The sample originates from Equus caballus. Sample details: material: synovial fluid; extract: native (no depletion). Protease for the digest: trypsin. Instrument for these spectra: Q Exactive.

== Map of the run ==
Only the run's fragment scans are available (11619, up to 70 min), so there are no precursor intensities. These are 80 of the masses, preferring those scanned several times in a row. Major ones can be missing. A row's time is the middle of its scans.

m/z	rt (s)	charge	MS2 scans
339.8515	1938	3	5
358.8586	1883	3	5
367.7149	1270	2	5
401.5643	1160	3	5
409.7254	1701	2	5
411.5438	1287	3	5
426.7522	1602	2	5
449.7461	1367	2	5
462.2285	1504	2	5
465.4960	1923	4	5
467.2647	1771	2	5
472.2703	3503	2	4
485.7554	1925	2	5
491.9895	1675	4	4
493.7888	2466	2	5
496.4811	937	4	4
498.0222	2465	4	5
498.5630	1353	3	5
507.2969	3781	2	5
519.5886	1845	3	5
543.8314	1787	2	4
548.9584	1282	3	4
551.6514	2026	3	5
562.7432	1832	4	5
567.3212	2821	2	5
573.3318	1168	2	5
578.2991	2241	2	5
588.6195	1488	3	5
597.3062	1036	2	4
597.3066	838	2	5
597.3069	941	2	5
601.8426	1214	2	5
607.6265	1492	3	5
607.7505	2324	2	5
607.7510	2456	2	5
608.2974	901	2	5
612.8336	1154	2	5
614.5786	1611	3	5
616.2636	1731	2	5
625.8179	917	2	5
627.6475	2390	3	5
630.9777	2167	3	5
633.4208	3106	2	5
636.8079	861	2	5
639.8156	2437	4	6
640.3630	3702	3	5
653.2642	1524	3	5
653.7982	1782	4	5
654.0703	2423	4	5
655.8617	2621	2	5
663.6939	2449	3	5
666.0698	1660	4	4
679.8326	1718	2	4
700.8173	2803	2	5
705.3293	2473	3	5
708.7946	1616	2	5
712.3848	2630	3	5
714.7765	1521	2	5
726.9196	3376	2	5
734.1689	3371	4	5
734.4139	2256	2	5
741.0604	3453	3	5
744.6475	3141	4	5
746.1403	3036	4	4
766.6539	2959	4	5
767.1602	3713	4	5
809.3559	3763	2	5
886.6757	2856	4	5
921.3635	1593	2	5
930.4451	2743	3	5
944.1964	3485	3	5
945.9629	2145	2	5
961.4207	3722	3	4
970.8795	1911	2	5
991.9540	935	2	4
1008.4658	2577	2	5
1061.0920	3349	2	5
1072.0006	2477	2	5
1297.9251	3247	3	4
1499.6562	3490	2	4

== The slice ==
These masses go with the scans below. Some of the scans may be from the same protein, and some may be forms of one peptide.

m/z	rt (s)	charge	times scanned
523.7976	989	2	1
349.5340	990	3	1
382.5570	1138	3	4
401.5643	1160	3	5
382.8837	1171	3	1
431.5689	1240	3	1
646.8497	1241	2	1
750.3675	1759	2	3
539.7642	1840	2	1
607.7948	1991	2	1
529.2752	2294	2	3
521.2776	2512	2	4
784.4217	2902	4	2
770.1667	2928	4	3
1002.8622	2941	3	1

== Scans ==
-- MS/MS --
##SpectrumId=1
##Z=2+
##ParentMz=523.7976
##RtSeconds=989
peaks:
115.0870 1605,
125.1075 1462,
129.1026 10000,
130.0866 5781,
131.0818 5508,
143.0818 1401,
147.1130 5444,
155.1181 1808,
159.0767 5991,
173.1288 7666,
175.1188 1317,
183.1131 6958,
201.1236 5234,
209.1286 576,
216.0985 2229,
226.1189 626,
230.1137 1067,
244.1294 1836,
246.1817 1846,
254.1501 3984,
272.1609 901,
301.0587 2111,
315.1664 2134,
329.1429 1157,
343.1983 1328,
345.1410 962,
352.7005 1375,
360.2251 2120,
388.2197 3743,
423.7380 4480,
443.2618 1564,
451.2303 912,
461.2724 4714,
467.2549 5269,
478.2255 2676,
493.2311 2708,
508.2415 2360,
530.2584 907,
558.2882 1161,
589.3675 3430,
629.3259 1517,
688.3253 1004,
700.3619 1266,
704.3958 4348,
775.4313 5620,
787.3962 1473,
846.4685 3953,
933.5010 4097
Identified fragments:
147.1130: y1 +K
246.1817: y2 +V
360.2251: y3 +N
461.2724: y4 +T
589.3675: y5 +K
704.3958: y6 +D
352.7005: y6++
775.4313: y7 +A
388.2197: y7++
846.4685: y8 +A
423.7380: y8++
933.5010: y9 +S
467.2549: y9++
201.1236: b2 +LS
272.1609: b3 +A
343.1983: b4 +A
129.1026: y1-H2O
130.0866: y1-NH3
443.2618: y4-H2O
183.1131: b2-H2O
254.1501: b3-H2O
173.1288: a2
115.0870: internal AA-CO
131.0818: internal SA-CO
143.0818: internal AA
159.0767: internal SA
216.0985: internal TN
230.1137: internal SAA
244.1294: internal DK
315.1664: internal ADK
345.1410: internal SAAD
Rank 1: LSAADKTNVK
Probability correct: 99%
Also possible: none found
Source protein: Hemoglobin subunit alpha (HBA, P01958) (or a close relative)

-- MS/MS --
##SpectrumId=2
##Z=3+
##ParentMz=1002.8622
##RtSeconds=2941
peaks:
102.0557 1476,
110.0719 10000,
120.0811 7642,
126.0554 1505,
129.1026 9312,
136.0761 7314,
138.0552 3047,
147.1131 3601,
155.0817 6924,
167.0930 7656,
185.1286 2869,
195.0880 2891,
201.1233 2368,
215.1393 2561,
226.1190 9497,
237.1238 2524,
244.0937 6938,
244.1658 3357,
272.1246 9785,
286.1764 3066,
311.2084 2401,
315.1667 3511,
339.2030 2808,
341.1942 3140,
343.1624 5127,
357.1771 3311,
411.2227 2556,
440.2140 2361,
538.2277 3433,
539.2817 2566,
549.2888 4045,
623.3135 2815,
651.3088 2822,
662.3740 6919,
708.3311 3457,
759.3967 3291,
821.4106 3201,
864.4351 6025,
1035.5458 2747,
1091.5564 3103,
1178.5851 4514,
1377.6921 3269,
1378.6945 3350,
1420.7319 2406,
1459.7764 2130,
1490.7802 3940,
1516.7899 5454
Identified fragments:
147.1131: y1 +K
341.1942: y2 +H[Carbamidomethyl]
549.2888: y4 +HA
662.3740: y5 +L
864.4351: y7 +SD
1091.5564: y9 +NL
1178.5851: y10 +S
1516.7899: y14
272.1246: b3 +VGD
343.1624: b4 +A
1377.6921: b14
1490.7802: b15 +L
759.3967: y6-H2O
539.2817: b6-H2O
129.1026: a2
315.1667: a4
155.0817: internal PG
167.0930: internal GH-CO
185.1286: internal AL
195.0880: internal GH
201.1233: internal LS
215.1393: internal LT
226.1190: internal PGA
244.0937: internal GDA
286.1764: internal ALT
339.2030: internal LPGA
357.1771: internal GDAL
110.0719: Imm-H
1378.6945: b14 iso1
Rank 1: VGDALTLAVGHLDDLPGALSNLSDLHAH[Carbamidomethyl]K
Probability correct: 35%
Also possible: none of these, 65%
Source protein: Hemoglobin subunit alpha (HBA, P01958) (or a close relative), if the peptide is right

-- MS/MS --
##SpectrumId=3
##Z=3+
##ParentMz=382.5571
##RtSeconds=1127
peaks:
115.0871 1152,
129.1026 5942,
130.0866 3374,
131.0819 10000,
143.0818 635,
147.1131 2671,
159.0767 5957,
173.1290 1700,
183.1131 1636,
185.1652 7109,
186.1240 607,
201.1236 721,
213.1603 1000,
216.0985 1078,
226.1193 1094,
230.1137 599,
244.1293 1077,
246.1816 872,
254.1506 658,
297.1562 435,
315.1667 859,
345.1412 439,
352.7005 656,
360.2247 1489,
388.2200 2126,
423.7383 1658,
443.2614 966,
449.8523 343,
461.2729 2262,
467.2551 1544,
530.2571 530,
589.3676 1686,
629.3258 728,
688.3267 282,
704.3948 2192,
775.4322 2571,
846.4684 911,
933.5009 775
Against scan 1, this peptide measures about 99.07 Da heavier. The peaks in common include that scan's y6, y6++, y7, y7++, y8, y8++, y9 and y9++.
Identified fragments:
147.1131: y1 +K
246.1816: y2 +V
360.2247: y3 +N
461.2729: y4 +T
589.3676: y5 +K
704.3948: y6 +D
352.7005: y6++
775.4322: y7 +A
388.2200: y7++
846.4684: y8 +A
423.7383: y8++
933.5009: y9 +S
467.2551: y9++
213.1603: b2 +VL
129.1026: y1-H2O
130.0866: y1-NH3
443.2614: y4-H2O
185.1652: a2
115.0871: internal AA-CO
131.0819: internal SA-CO
143.0818: internal AA
159.0767: internal SA
173.1290: internal LS-CO
183.1131: internal LS-H2O
201.1236: internal LS
216.0985: internal TN
230.1137: internal SAA
244.1293: internal DK
315.1667: internal ADK
345.1412: internal SAAD
Rank 1: VLSAADKTNVK
Probability correct: 99%
Also possible: none found
Source protein: Hemoglobin subunit alpha (HBA, P01958) (or a close relative)

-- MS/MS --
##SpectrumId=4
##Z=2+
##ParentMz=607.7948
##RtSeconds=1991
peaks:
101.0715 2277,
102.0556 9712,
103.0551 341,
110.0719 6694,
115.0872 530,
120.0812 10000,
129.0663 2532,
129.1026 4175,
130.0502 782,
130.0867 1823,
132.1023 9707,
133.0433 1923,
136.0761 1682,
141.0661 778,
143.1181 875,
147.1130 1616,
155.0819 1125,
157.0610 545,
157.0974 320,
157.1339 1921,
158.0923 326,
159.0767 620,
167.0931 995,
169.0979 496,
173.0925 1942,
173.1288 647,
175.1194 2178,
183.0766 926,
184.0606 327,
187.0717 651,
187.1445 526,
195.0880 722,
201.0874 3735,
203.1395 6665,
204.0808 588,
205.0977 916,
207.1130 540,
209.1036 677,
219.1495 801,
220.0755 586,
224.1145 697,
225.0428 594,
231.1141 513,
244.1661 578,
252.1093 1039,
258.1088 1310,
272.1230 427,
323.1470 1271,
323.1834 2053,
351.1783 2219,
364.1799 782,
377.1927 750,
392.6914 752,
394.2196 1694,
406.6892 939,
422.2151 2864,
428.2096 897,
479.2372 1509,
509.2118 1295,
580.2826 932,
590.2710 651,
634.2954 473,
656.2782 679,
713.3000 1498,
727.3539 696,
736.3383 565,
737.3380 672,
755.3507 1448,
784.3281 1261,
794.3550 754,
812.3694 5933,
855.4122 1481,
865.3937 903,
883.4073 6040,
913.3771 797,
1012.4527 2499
Identified fragments:
132.1023: y1 +L
203.1395: y2 +A
157.0974: b2 +VG
351.1783: b4 +GH
422.2151: b5 +A
479.2372: b6 +G
755.3507: b8 +EF
812.3694: b9 +G
406.6892: b9++
883.4073: b10 +A
1012.4527: b11 +E
231.1141: b6-H2O++
590.2710: b7-H2O
737.3380: b8-H2O
794.3550: b9-H2O
865.3937: b10-H2O
129.1026: a2
323.1834: a4
394.2196: a5
727.3539: a8
855.4122: a10
101.0715: internal AG-CO
129.0663: internal AG
159.0767: internal GE-CO
167.0931: internal GH-CO
173.0925: internal AE-CO
183.0766: internal AE-H2O
187.0717: internal GE
195.0880: internal GH
201.0874: internal AE
205.0977: internal FG
209.1036: internal HA
252.1093: internal GGH
258.1088: internal AGE
272.1230: internal AEA
323.1470: internal GGHA
102.0556: Imm-E
110.0719: Imm-H
120.0812: Imm-F
Rank 1: VGGHAGEFGAEAL
Probability correct: 99%
Also possible: none found
Source protein: a variant or close relative of Hemoglobin subunit alpha (HBA, P01958)

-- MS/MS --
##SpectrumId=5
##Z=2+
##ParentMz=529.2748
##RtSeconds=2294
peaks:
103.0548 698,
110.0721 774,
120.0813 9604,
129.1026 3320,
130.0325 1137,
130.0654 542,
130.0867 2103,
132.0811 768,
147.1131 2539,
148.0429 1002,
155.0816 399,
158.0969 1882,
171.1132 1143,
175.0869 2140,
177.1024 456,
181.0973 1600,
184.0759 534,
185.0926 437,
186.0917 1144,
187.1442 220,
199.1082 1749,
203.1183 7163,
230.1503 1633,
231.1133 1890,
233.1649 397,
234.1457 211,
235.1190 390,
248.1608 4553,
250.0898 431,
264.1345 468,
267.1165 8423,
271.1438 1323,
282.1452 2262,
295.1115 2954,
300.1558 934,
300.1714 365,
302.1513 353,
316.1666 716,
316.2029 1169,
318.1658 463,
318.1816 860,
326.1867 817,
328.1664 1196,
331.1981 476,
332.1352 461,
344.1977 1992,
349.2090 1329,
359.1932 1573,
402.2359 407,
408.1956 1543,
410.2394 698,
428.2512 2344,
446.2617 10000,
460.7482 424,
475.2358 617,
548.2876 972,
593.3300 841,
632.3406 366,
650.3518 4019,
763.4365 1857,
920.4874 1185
Identified fragments:
147.1131: y1 +K
248.1608: y2 +T
349.2090: y3 +T
446.2617: y4 +P
593.3300: y5 +F
650.3518: y6 +G
763.4365: y7 +L
295.1115: b2 +M[Oxidation]F
408.1956: b3 +L
129.1026: y1-H2O
130.0867: y1-NH3
230.1503: y2-H2O
331.1981: y3-H2O
428.2512: y4-H2O
632.3406: y6-H2O
231.1133: b2-CH4SO
344.1977: b3-CH4SO
548.2876: b5-CH4SO
267.1165: a2
171.1132: internal LG
181.0973: internal PT-H2O
199.1082: internal PT
282.1452: internal PTT-H2O
300.1558: internal PTT
302.1513: internal GFP
318.1816: internal FLG
120.0813: Imm-F
Rank 1: M[Oxidation]FLGFPTTK
Probability correct: 99%
Also possible: none found
Source protein: Hemoglobin subunit alpha (HBA, P01958) (or a close relative)

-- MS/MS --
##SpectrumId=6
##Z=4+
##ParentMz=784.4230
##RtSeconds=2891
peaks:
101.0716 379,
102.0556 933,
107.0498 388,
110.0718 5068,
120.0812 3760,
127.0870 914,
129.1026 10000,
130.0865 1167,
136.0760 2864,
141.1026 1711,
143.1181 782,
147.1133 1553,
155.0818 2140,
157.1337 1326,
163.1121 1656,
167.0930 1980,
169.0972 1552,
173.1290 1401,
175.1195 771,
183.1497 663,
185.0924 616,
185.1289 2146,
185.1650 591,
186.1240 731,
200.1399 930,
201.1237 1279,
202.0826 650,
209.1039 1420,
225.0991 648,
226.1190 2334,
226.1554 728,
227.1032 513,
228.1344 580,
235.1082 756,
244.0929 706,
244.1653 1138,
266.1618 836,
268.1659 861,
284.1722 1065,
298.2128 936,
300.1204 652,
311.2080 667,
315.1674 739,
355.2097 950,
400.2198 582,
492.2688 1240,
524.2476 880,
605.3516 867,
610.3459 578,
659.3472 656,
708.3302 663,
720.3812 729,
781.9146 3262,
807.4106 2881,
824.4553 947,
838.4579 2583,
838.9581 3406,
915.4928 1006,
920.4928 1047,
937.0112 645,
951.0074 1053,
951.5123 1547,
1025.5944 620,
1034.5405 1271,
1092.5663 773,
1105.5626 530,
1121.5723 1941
Identified fragments:
147.1133: y1 +K
284.1722: y2 +H
355.2097: y3 +A
492.2688: y4 +H
605.3516: y5 +L
720.3812: y6 +D
807.4106: y7 +S
920.4928: y8 +L
1034.5405: y9 +N
1121.5723: y10 +S
400.2198: b4
1025.5944: b11
610.3459: b12++ +H[Carbamidomethyl]
781.9146: b15++ +LDD
838.4579: b16++ +L
915.4928: b18++ +PG
951.0074: b19++ +A
129.1026: y1-H2O
130.0865: y1-NH3
266.1618: y2-H2O
268.1659: b3-NH3
226.1190: internal PGA
228.1344: internal AVG
244.0929: internal GDA
315.1674: internal LSN
110.0718: Imm-H
838.9581: b16++ iso1
951.5123: b19++ iso1
Rank 1: KVGDALTLAVGH[Carbamidomethyl]LDDLPGALSNLSDLHAHK
Probability correct: 45%
Also possible: [Carbamidomethyl]-KVGDALTLAVGHLDDLPGALSNLSDLHAHK, 15%; K[Carbamidomethyl]VGDALTLAVGHLDDLPGALSNLSDLHAHK, 5%; none of these, 35%
The peaks do not settle the modification site.
Source protein: Hemoglobin subunit alpha (HBA, P01958) (or a close relative), if the peptide is right

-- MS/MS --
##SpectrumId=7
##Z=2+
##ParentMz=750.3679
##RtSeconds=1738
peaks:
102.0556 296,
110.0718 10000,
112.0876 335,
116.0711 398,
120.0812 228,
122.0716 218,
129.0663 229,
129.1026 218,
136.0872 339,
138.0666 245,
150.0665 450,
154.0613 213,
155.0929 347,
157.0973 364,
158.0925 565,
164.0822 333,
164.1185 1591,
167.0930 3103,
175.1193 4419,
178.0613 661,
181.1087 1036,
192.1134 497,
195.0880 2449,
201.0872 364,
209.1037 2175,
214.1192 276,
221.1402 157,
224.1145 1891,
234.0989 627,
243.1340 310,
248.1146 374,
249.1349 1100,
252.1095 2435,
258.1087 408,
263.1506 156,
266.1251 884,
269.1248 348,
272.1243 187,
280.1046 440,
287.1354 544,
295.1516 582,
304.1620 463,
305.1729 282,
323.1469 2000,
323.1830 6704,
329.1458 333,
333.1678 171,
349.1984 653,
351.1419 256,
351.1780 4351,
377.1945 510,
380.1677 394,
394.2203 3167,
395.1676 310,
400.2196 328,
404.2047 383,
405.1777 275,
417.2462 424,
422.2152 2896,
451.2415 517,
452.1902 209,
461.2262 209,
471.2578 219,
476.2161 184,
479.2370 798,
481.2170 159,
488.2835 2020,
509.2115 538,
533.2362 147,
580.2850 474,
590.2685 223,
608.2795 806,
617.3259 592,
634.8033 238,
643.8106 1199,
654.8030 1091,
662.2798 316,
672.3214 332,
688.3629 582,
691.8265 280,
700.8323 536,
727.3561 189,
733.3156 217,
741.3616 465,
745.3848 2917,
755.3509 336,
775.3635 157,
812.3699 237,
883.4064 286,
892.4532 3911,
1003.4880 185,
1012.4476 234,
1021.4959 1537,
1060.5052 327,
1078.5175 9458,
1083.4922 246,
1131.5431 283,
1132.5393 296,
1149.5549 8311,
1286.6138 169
Compared with scan 4, the neutral mass is about 285.15 Da heavier. Recurring here: that scan's b2, b4, b5, b6, b8, b9, b10 and b11. Moved by the same mass: that scan's y1 to 417.2462 (y3 here), y2 to 488.2835 (y4 here).
Identified fragments:
175.1193: y1 +R
304.1620: y2 +E
417.2462: y3 +L
488.2835: y4 +A
617.3259: y5 +E
688.3629: y6 +A
745.3848: y7 +G
892.4532: y8 +F
1021.4959: y9 +E
1078.5175: y10 +G
1149.5549: y11 +A
1286.6138: y12 +H
643.8106: y12++
672.3214: y13++ +G
700.8323: y14++ +G
157.0973: b2 +VG
214.1192: b3 +G
351.1780: b4 +H
422.2152: b5 +A
479.2370: b6 +G
608.2795: b7 +E
755.3509: b8 +F
812.3699: b9 +G
883.4064: b10 +A
1012.4476: b11 +E
1083.4922: b12 +A
158.0925: y1-NH3
287.1354: y2-NH3
400.2196: y3-NH3
471.2578: y4-NH3
1003.4880: y9-H2O
1060.5052: y10-H2O
1131.5431: y11-H2O
634.8033: y12-H2O++
691.8265: y14-H2O++
333.1678: b4-H2O
404.2047: b5-H2O
461.2262: b6-H2O
590.2685: b7-H2O
533.2362: b12-H2O++
129.1026: a2
323.1830: a4
394.2203: a5
451.2415: a6
580.2850: a7
727.3561: a8
741.3616: prec-H2O++
129.0663: internal AG
167.0930: internal GH-CO
181.1087: internal HA-CO
195.0880: internal GH
201.0872: internal AE
209.1037: internal HA
243.1340: internal LE
252.1095: internal GGH
258.1087: internal AGE
266.1251: internal GHA
272.1243: internal AEA
323.1469: internal GGHA
329.1458: internal GAEA
395.1676: internal HAGE
405.1777: internal AGEF
102.0556: Imm-E
110.0718: Imm-H
112.0876: Imm-R-NH3
120.0812: Imm-F
1132.5393: y11-H2O iso1
Rank 1: VGGHAGEFGAEALER
Probability correct: 99%
Also possible: none found
Source protein: a variant or close relative of Hemoglobin subunit alpha (HBA, P01958)

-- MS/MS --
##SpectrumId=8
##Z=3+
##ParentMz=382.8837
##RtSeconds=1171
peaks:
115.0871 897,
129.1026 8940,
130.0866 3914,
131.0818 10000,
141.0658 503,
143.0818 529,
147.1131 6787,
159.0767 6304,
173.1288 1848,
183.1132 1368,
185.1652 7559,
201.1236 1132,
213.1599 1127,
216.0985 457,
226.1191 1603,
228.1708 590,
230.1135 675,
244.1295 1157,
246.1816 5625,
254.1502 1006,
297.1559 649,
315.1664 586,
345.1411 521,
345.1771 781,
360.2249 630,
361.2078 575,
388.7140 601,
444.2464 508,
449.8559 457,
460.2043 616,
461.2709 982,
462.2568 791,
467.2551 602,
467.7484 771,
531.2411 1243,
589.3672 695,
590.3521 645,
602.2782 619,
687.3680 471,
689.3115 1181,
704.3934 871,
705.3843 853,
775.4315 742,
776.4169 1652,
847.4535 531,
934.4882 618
Compared with scan 3, the neutral mass is about 0.98 Da heavier. Recurring here: that scan's b2, y1 and y2. Shifted by that mass: that scan's y3 to 361.2078, y4 to 462.2568, y5 to 590.3521, y6 to 705.3843, y7 to 776.4169.
Identified fragments:
147.1131: y1 +K
246.1816: y2 +V
361.2078: y3 +N[Deamidated]
462.2568: y4 +T
590.3521: y5 +K
705.3843: y6 +D
776.4169: y7 +A
388.7140: y7++
847.4535: y8 +A
934.4882: y9 +S
467.7484: y9++
213.1599: b2 +VL
129.1026: y1-H2O
130.0866: y1-NH3
228.1708: y2-H2O
444.2464: y4-H2O
687.3680: y6-H2O
185.1652: a2
115.0871: internal AA-CO
131.0818: internal SA-CO
141.0658: internal SA-H2O
143.0818: internal AA
159.0767: internal SA
173.1288: internal LS-CO
183.1132: internal LS-H2O
201.1236: internal LS
230.1135: internal SAA
244.1295: internal DK
315.1664: internal ADK
345.1411: internal SAAD
345.1771: internal DKT
460.2043: internal DKTN[Deamidated]
Rank 1: VLSAADKTN[Deamidated]VK
Probability correct: 98%
Also possible: none found
Source protein: Hemoglobin subunit alpha (HBA, P01958) (or a close relative)

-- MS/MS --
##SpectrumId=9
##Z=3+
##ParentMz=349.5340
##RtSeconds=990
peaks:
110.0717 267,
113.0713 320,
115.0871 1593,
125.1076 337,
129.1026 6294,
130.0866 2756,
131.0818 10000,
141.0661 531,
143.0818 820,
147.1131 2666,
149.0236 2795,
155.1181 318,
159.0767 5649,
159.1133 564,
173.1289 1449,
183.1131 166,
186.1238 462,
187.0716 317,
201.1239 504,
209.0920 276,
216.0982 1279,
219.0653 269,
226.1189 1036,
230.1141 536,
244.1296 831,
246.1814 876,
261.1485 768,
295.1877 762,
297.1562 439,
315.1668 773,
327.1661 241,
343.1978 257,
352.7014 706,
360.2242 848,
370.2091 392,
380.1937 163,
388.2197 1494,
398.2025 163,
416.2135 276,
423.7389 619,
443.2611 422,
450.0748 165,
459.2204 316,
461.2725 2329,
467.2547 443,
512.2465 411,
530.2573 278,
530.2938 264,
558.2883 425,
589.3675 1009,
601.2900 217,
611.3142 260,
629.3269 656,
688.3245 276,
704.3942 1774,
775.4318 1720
Same neutral mass as scan 1, in a different charge state and at about the same time. Recurring here: that scan's y4, y5, y6, y6++, y7, y7++, y8++ and y9++.
Identified fragments:
147.1131: y1 +K
246.1814: y2 +V
360.2242: y3 +N
461.2725: y4 +T
589.3675: y5 +K
295.1877: y5++
704.3942: y6 +D
352.7014: y6++
775.4318: y7 +A
388.2197: y7++
423.7389: y8++ +A
467.2547: y9++ +S
201.1239: b2 +LS
343.1978: b4 +AA
129.1026: y1-H2O
130.0866: y1-NH3
443.2611: y4-H2O
183.1131: b2-H2O
173.1289: a2
230.1141: internal SAA
315.1668: internal ADK
416.2135: internal ADKT
459.2204: internal DKTN
Rank 1: LSAADKTNVK
Probability correct: 99%
Also possible: none found
Source protein: Hemoglobin subunit alpha (HBA, P01958) (or a close relative)

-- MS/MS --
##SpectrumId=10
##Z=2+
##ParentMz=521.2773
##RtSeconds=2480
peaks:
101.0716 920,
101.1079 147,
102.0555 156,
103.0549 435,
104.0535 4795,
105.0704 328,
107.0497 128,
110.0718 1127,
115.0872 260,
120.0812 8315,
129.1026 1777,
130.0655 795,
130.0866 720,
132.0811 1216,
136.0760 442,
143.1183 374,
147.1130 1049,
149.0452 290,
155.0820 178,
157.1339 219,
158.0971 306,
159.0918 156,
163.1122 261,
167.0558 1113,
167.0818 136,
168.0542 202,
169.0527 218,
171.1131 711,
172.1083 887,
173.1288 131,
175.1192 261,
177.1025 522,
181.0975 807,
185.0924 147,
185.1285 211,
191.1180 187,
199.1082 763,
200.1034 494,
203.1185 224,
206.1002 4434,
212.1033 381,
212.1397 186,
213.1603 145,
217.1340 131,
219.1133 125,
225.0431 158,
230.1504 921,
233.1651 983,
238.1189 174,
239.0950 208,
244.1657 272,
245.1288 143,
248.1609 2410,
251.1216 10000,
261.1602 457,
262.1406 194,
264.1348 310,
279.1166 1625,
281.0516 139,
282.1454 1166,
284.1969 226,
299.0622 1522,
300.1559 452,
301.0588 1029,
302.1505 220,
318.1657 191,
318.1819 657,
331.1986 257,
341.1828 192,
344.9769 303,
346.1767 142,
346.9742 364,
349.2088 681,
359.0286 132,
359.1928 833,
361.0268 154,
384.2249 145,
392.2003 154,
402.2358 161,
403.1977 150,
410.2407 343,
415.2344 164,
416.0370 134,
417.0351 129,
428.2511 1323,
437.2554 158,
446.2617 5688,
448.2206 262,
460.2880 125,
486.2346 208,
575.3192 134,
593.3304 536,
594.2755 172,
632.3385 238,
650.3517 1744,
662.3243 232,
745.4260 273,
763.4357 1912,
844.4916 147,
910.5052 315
Against scan 5, the neutral mass is about 16.00 Da lighter. Recurring here: that scan's y1, y2, y3, y4, y5, y6 and y7. Shifted by that mass: scan 5's b2 to 279.1166, b3 to 392.2003.
Identified fragments:
147.1130: y1 +K
248.1609: y2 +T
349.2088: y3 +T
446.2617: y4 +P
593.3304: y5 +F
650.3517: y6 +G
763.4357: y7 +L
910.5052: y8 +F
279.1166: b2 +MF
392.2003: b3 +L
129.1026: y1-H2O
130.0866: y1-NH3
230.1504: y2-H2O
331.1986: y3-H2O
428.2511: y4-H2O
575.3192: y5-H2O
632.3385: y6-H2O
745.4260: y7-H2O
251.1216: a2
143.1183: internal LG-CO
171.1131: internal LG
181.0975: internal PT-H2O
199.1082: internal PT
217.1340: internal FP-CO
233.1651: internal FL-CO
245.1288: internal FP
261.1602: internal FL
282.1454: internal PTT-H2O
300.1559: internal PTT
302.1505: internal GFP
318.1819: internal FLG
346.1767: internal FPT
403.1977: internal GFPT
415.2344: internal LGFP
101.1079: Imm-K
104.0535: Imm-M
120.0812: Imm-F
Rank 1: MFLGFPTTK
Probability correct: 99%
Also possible: none found
Source protein: Hemoglobin subunit alpha (HBA, P01958) (or a close relative)

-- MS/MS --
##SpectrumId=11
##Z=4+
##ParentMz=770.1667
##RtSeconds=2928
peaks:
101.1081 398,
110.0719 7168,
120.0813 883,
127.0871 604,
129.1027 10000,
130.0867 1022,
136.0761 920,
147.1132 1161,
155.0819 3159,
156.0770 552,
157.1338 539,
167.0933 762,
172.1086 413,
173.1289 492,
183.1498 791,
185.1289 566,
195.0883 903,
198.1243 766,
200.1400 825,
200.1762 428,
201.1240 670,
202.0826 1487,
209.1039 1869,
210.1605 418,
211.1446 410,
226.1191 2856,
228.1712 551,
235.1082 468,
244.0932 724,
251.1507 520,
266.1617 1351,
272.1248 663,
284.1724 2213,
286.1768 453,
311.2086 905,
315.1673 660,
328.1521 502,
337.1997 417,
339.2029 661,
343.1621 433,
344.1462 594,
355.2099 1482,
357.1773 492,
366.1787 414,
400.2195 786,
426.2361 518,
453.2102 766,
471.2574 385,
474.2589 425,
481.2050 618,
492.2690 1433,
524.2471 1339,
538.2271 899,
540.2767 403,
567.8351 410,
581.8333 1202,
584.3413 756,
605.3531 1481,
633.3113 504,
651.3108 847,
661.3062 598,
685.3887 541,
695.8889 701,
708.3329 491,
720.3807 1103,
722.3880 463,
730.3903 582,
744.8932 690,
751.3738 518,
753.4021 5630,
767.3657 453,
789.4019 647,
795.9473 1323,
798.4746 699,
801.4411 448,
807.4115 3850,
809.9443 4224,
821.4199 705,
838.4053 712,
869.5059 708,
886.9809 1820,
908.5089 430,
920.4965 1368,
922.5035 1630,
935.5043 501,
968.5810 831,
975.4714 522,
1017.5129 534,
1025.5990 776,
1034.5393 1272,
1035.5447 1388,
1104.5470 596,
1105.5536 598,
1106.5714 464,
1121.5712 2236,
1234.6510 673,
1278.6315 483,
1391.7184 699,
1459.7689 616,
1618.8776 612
Identified fragments:
147.1132: y1 +K
284.1724: y2 +H
355.2099: y3 +A
492.2690: y4 +H
605.3531: y5 +L
720.3807: y6 +D
807.4115: y7 +S
920.4965: y8 +L
1034.5393: y9 +N
1121.5712: y10 +S
1234.6510: y11 +L
1459.7689: y14 +PGA
730.3903: y14++
228.1712: b2 +KV
400.2195: b4 +GD
471.2574: b5 +A
584.3413: b6 +L
685.3887: b7 +T
798.4746: b8 +L
869.5059: b9 +A
968.5810: b10 +V
1025.5990: b11 +G
581.8333: b12++ +H
695.8889: b14++ +LD
753.4021: b15++ +D
1618.8776: b16 +L
809.9443: b16++
886.9809: b18++ +PG
922.5035: b19++ +A
129.1027: y1-H2O
130.0867: y1-NH3
266.1617: y2-H2O
337.1997: y3-H2O
474.2589: y4-H2O
789.4019: y7-H2O
1017.5129: y9-NH3
1104.5470: y10-NH3
210.1605: b2-H2O
211.1446: b2-NH3
744.8932: b15-NH3++
101.1081: a1
200.1762: a2
127.0871: internal PG-CO
155.0819: internal PG
157.1338: internal AL-CO
167.0933: internal GH-CO
173.1289: internal LS-CO
185.1289: internal AL
195.0883: internal GH
201.1240: internal LS
202.0826: internal SN
209.1039: internal HA
226.1191: internal PGA
244.0932: internal GDA
251.1507: internal HL
272.1248: internal VGD
286.1768: internal ALT
315.1673: internal LSN
339.2029: internal LPGA
343.1621: internal VGDA
344.1462: internal LDD
357.1773: internal GDAL
366.1787: internal HLD
426.2361: internal PGALS
453.2102: internal SDLH
481.2050: internal HLDD
540.2767: internal PGALSN
110.0719: Imm-H
1035.5447: y9 iso1
1105.5536: y10-NH3 iso1
Rank 1: KVGDALTLAVGHLDDLPGALSNLSDLHAHK
Probability correct: 99%
Also possible: none found
Source protein: Hemoglobin subunit alpha (HBA, P01958) (or a close relative)

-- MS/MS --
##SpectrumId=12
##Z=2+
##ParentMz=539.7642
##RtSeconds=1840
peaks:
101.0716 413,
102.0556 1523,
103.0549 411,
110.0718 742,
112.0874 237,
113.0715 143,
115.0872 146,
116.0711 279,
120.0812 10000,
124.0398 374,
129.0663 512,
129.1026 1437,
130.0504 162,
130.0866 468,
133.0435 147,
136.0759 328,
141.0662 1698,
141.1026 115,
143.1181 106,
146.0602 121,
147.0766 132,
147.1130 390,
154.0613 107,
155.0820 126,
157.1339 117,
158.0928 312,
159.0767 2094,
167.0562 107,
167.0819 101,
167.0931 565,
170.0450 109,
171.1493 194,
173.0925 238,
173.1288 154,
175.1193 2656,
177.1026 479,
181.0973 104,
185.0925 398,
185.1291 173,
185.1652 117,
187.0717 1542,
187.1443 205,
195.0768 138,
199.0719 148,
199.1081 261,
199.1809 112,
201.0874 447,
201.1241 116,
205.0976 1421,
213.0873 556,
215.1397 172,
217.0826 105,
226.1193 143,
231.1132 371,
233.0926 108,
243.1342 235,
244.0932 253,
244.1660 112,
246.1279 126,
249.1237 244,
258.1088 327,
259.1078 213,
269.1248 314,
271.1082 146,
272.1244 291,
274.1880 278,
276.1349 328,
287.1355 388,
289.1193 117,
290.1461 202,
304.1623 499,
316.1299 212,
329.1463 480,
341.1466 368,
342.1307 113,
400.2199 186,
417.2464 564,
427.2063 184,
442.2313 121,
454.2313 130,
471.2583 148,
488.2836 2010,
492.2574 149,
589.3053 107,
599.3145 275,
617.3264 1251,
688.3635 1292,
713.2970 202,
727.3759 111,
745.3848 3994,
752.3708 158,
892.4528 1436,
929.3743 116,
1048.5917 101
Against scan 7, this peptide measures about 421.21 Da lighter. Shared peaks include that scan's y1, y2, y3, y4, y5, y6, y7 and y8. Shifted by that mass: scan 7's b7 to 187.0717 (b2 here).
Identified fragments:
175.1193: y1 +R
304.1623: y2 +E
417.2464: y3 +L
488.2836: y4 +A
617.3264: y5 +E
688.3635: y6 +A
745.3848: y7 +G
892.4528: y8 +F
187.0717: b2 +GE
158.0928: y1-NH3
287.1355: y2-NH3
400.2199: y3-NH3
471.2583: y4-NH3
599.3145: y5-H2O
727.3759: y7-H2O
316.1299: b3-H2O
159.0767: a2
101.0716: internal GA-CO
129.0663: internal GA
157.1339: internal AL-CO
173.0925: internal AE-CO
177.1026: internal FG-CO
185.1291: internal AL
201.0874: internal AE
205.0976: internal FG
215.1397: internal LE-CO
243.1342: internal LE
258.1088: internal GAE
272.1244: internal AEA
276.1349: internal FGA
329.1463: internal GAEA
102.0556: Imm-E
112.0874: Imm-R-NH3
120.0812: Imm-F
Rank 1: GEFGAEALER
Probability correct: 99%
Also possible: none found
Source protein: a variant or close relative of Hemoglobin subunit alpha (HBA, P01958)

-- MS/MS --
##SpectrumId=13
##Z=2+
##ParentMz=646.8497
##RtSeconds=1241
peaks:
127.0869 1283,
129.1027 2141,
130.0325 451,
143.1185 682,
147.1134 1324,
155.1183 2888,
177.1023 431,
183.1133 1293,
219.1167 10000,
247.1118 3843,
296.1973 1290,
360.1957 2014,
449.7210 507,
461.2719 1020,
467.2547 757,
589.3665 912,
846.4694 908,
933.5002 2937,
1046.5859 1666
Against scan 3, the neutral mass is about 147.04 Da heavier. Recurring here: that scan's y1, y4, y5, y8, y9 and y9++. Moved by the same mass: scan 3's b2 to 360.1957 (b3 here).
Identified fragments:
147.1134: y1 +K
461.2719: y4 +TNV
589.3665: y5 +K
846.4694: y8 +AAD
933.5002: y9 +S
467.2547: y9++
1046.5859: y10 +L
247.1118: b2 +M[Oxidation]V
360.1957: b3 +L
129.1027: y1-H2O
183.1133: b2-CH4SO
296.1973: b3-CH4SO
219.1167: a2
Rank 1: M[Oxidation]VLSAADKTNVK
Probability correct: 99%
Also possible: none found
Source protein: Hemoglobin subunit alpha (HBA, P01958) (or a close relative)

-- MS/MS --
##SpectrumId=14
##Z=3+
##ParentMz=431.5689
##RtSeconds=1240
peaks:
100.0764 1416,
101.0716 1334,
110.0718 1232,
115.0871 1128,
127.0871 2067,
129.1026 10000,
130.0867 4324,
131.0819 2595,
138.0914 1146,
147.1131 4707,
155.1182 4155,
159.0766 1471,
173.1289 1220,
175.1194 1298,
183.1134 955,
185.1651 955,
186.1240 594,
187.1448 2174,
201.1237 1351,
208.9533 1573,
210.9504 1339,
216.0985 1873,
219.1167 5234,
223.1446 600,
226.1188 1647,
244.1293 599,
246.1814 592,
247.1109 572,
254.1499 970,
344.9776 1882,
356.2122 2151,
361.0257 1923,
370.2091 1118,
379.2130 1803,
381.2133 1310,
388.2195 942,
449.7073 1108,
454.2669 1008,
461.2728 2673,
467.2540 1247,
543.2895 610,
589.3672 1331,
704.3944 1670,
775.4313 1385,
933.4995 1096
The same neutral mass as scan 13, at another charge and at about the same time. Shared peaks include that scan's b2, y1, y4, y5, y9 and y9++.
Identified fragments:
147.1131: y1 +K
246.1814: y2 +V
461.2728: y4 +TN
589.3672: y5 +K
704.3944: y6 +D
775.4313: y7 +A
388.2195: y7++
933.4995: y9 +SA
467.2540: y9++
247.1109: b2 +M[Oxidation]V
129.1026: y1-H2O
130.0867: y1-NH3
379.2130: y7-H2O++
183.1134: b2-CH4SO
454.2669: b5-CH4SO
219.1167: a2
Rank 1: M[Oxidation]VLSAADKTNVK
Probability correct: 99%
Also possible: none found
Source protein: Hemoglobin subunit alpha (HBA, P01958) (or a close relative)

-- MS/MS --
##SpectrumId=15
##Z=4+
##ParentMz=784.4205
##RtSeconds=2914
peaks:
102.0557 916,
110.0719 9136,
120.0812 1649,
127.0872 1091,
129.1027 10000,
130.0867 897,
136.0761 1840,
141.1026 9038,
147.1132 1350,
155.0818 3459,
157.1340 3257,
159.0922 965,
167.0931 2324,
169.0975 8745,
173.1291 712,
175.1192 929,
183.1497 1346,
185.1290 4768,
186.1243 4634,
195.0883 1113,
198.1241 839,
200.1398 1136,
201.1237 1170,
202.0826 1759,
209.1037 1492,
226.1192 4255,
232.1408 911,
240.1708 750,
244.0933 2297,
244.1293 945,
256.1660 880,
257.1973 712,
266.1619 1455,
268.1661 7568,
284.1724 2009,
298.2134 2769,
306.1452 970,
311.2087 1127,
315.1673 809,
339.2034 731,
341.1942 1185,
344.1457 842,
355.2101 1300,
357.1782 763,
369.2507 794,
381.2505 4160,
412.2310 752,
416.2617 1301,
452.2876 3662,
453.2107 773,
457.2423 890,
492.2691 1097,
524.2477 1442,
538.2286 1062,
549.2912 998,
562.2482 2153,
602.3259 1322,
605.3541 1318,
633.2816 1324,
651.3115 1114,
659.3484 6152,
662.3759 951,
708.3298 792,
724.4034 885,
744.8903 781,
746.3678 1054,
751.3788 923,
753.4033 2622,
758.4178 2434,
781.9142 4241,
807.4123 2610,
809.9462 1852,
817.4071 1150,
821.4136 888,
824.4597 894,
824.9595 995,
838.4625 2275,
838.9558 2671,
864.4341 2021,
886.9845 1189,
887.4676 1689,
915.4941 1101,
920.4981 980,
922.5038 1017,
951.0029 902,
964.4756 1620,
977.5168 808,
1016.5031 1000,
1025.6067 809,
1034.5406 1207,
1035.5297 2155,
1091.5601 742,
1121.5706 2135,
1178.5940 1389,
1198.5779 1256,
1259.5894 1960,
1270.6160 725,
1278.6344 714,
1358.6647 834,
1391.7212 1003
Identified fragments:
147.1132: y1 +K
284.1724: y2 +H
355.2101: y3 +A
492.2691: y4 +H
605.3541: y5 +L
807.4123: y7 +SD
920.4981: y8 +L
1034.5406: y9 +N
1121.5706: y10 +S
457.2423: b4
1025.6067: b10
724.4034: b14++
781.9142: b15++ +D
838.4625: b16++ +L
886.9845: b17++ +P
915.4941: b18++ +G
129.1027: y1-H2O
130.0867: y1-NH3
266.1619: y2-H2O
268.1661: b2-NH3
257.1973: a2
226.1192: internal PGA
244.0933: internal GDA
315.1673: internal LSN
339.2034: internal LPGA
344.1457: internal LDD
357.1782: internal GDAL
453.2107: internal SDLH
110.0719: Imm-H
Rank 1: K[Carbamidomethyl]VGDALTLAVGHLDDLPGALSNLSDLHAHK
Probability correct: 45%
Also possible: [Carbamidomethyl]-KVGDALTLAVGHLDDLPGALSNLSDLHAHK, 35%; none of these, 20%
The peaks do not settle the modification site.
Source protein: Hemoglobin subunit alpha (HBA, P01958) (or a close relative), if the peptide is right

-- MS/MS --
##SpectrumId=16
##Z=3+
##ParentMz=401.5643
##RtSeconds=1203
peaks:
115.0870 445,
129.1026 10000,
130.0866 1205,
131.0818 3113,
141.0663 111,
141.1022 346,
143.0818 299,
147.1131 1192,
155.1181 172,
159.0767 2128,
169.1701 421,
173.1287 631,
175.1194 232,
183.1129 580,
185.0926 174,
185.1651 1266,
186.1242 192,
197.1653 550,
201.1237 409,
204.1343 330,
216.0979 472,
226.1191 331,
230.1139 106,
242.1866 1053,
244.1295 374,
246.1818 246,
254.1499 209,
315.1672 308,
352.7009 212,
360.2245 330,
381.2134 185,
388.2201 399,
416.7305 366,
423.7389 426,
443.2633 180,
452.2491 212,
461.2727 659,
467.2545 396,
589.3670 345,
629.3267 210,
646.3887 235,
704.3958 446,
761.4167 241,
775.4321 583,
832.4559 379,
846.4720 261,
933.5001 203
Identified fragments: no ion series assigned
Rank 1: none found

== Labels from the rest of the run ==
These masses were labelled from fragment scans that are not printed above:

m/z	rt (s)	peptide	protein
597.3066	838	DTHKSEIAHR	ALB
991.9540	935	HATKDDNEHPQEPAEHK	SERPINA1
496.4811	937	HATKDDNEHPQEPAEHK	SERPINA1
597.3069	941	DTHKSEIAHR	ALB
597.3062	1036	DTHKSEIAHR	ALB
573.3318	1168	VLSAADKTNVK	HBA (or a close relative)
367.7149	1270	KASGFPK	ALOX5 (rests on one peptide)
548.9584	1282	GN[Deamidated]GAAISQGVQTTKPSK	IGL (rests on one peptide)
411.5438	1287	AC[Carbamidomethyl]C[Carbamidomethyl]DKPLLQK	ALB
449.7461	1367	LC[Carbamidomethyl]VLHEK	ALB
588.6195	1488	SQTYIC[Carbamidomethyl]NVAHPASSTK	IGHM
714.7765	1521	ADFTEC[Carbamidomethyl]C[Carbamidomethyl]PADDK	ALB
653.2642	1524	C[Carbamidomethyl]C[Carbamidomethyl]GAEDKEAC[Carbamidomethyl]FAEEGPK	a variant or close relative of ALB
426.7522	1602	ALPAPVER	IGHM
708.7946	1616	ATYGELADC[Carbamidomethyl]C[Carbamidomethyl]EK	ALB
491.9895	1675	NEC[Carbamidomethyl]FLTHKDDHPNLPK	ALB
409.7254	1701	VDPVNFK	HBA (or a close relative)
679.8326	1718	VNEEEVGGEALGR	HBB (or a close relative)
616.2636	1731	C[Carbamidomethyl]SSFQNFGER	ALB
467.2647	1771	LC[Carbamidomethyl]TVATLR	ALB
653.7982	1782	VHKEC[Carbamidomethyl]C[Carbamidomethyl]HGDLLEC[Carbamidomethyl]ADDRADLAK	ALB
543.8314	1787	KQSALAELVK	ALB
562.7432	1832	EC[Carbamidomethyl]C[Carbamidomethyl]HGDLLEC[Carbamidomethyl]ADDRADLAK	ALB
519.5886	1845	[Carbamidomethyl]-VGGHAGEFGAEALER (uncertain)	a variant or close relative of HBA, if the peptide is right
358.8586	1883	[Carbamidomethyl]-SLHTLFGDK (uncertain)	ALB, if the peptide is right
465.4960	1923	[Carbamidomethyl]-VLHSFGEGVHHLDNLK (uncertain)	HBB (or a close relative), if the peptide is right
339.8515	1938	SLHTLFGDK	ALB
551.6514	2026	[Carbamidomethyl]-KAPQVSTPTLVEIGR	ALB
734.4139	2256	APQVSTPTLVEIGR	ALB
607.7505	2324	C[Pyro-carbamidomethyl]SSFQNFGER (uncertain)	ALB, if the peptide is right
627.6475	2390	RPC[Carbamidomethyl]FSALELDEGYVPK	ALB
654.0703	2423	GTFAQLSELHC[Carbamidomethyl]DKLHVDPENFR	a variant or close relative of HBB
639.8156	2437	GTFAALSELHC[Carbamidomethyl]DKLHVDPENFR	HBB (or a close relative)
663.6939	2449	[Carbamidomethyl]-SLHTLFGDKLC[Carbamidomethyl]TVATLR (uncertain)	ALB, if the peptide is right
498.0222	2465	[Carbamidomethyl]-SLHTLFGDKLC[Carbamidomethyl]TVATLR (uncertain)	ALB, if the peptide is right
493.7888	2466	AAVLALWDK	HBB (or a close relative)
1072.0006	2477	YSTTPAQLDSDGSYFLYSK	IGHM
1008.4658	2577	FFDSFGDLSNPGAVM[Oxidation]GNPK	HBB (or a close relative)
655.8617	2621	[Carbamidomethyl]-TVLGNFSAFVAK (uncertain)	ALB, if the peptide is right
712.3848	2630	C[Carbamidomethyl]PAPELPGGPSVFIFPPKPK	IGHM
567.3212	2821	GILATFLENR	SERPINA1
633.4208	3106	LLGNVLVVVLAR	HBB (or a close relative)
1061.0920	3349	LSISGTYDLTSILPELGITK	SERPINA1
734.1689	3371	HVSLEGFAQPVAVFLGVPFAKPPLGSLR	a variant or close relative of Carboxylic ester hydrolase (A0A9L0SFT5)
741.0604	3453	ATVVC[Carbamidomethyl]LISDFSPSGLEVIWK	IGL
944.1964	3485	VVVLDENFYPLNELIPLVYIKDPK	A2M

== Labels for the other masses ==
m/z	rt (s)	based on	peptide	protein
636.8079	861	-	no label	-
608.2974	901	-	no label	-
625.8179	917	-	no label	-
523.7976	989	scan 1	LSAADKTNVK	HBA (or a close relative)
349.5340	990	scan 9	LSAADKTNVK	HBA (or a close relative)
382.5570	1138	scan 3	VLSAADKTNVK	HBA (or a close relative)
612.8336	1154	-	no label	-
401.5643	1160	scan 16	no label	-
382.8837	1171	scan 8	VLSAADKTN[Deamidated]VK	HBA (or a close relative)
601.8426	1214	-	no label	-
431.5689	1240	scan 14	M[Oxidation]VLSAADKTNVK	HBA (or a close relative)
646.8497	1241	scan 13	M[Oxidation]VLSAADKTNVK	HBA (or a close relative)
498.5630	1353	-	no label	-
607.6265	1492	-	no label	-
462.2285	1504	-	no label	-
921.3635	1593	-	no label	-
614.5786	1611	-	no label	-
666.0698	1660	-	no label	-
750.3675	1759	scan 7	VGGHAGEFGAEALER	a variant or close relative of HBA
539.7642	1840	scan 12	GEFGAEALER	a variant or close relative of HBA
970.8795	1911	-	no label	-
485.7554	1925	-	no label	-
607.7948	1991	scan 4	VGGHAGEFGAEAL	a variant or close relative of HBA
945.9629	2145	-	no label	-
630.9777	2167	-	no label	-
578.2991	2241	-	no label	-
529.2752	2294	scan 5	M[Oxidation]FLGFPTTK	HBA (or a close relative)
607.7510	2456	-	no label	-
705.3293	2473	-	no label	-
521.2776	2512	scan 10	MFLGFPTTK	HBA (or a close relative)
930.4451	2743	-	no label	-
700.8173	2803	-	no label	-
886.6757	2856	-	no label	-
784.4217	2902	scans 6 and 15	KVGDALTLAVGH[Carbamidomethyl]LDDLPGALSNLSDLHAHK (only a guess)	HBA (or a close relative), if the peptide is right
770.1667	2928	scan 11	KVGDALTLAVGHLDDLPGALSNLSDLHAHK	HBA (or a close relative)
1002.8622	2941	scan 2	VGDALTLAVGHLDDLPGALSNLSDLHAH[Carbamidomethyl]K (only a guess)	HBA (or a close relative), if the peptide is right
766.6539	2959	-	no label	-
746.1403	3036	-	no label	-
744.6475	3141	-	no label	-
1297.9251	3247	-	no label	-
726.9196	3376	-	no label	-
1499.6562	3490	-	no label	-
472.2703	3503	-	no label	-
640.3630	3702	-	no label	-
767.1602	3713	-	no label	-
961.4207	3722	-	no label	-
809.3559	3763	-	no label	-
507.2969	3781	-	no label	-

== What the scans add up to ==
- Scans 1, 3, 4, 5, 7, 8, 9, 10, 11, 12, 13 and 14: 8 peptides of Hemoglobin subunit alpha (HBA, P01958) or of its close relatives. Scans 2, 6 and 15 may belong here too.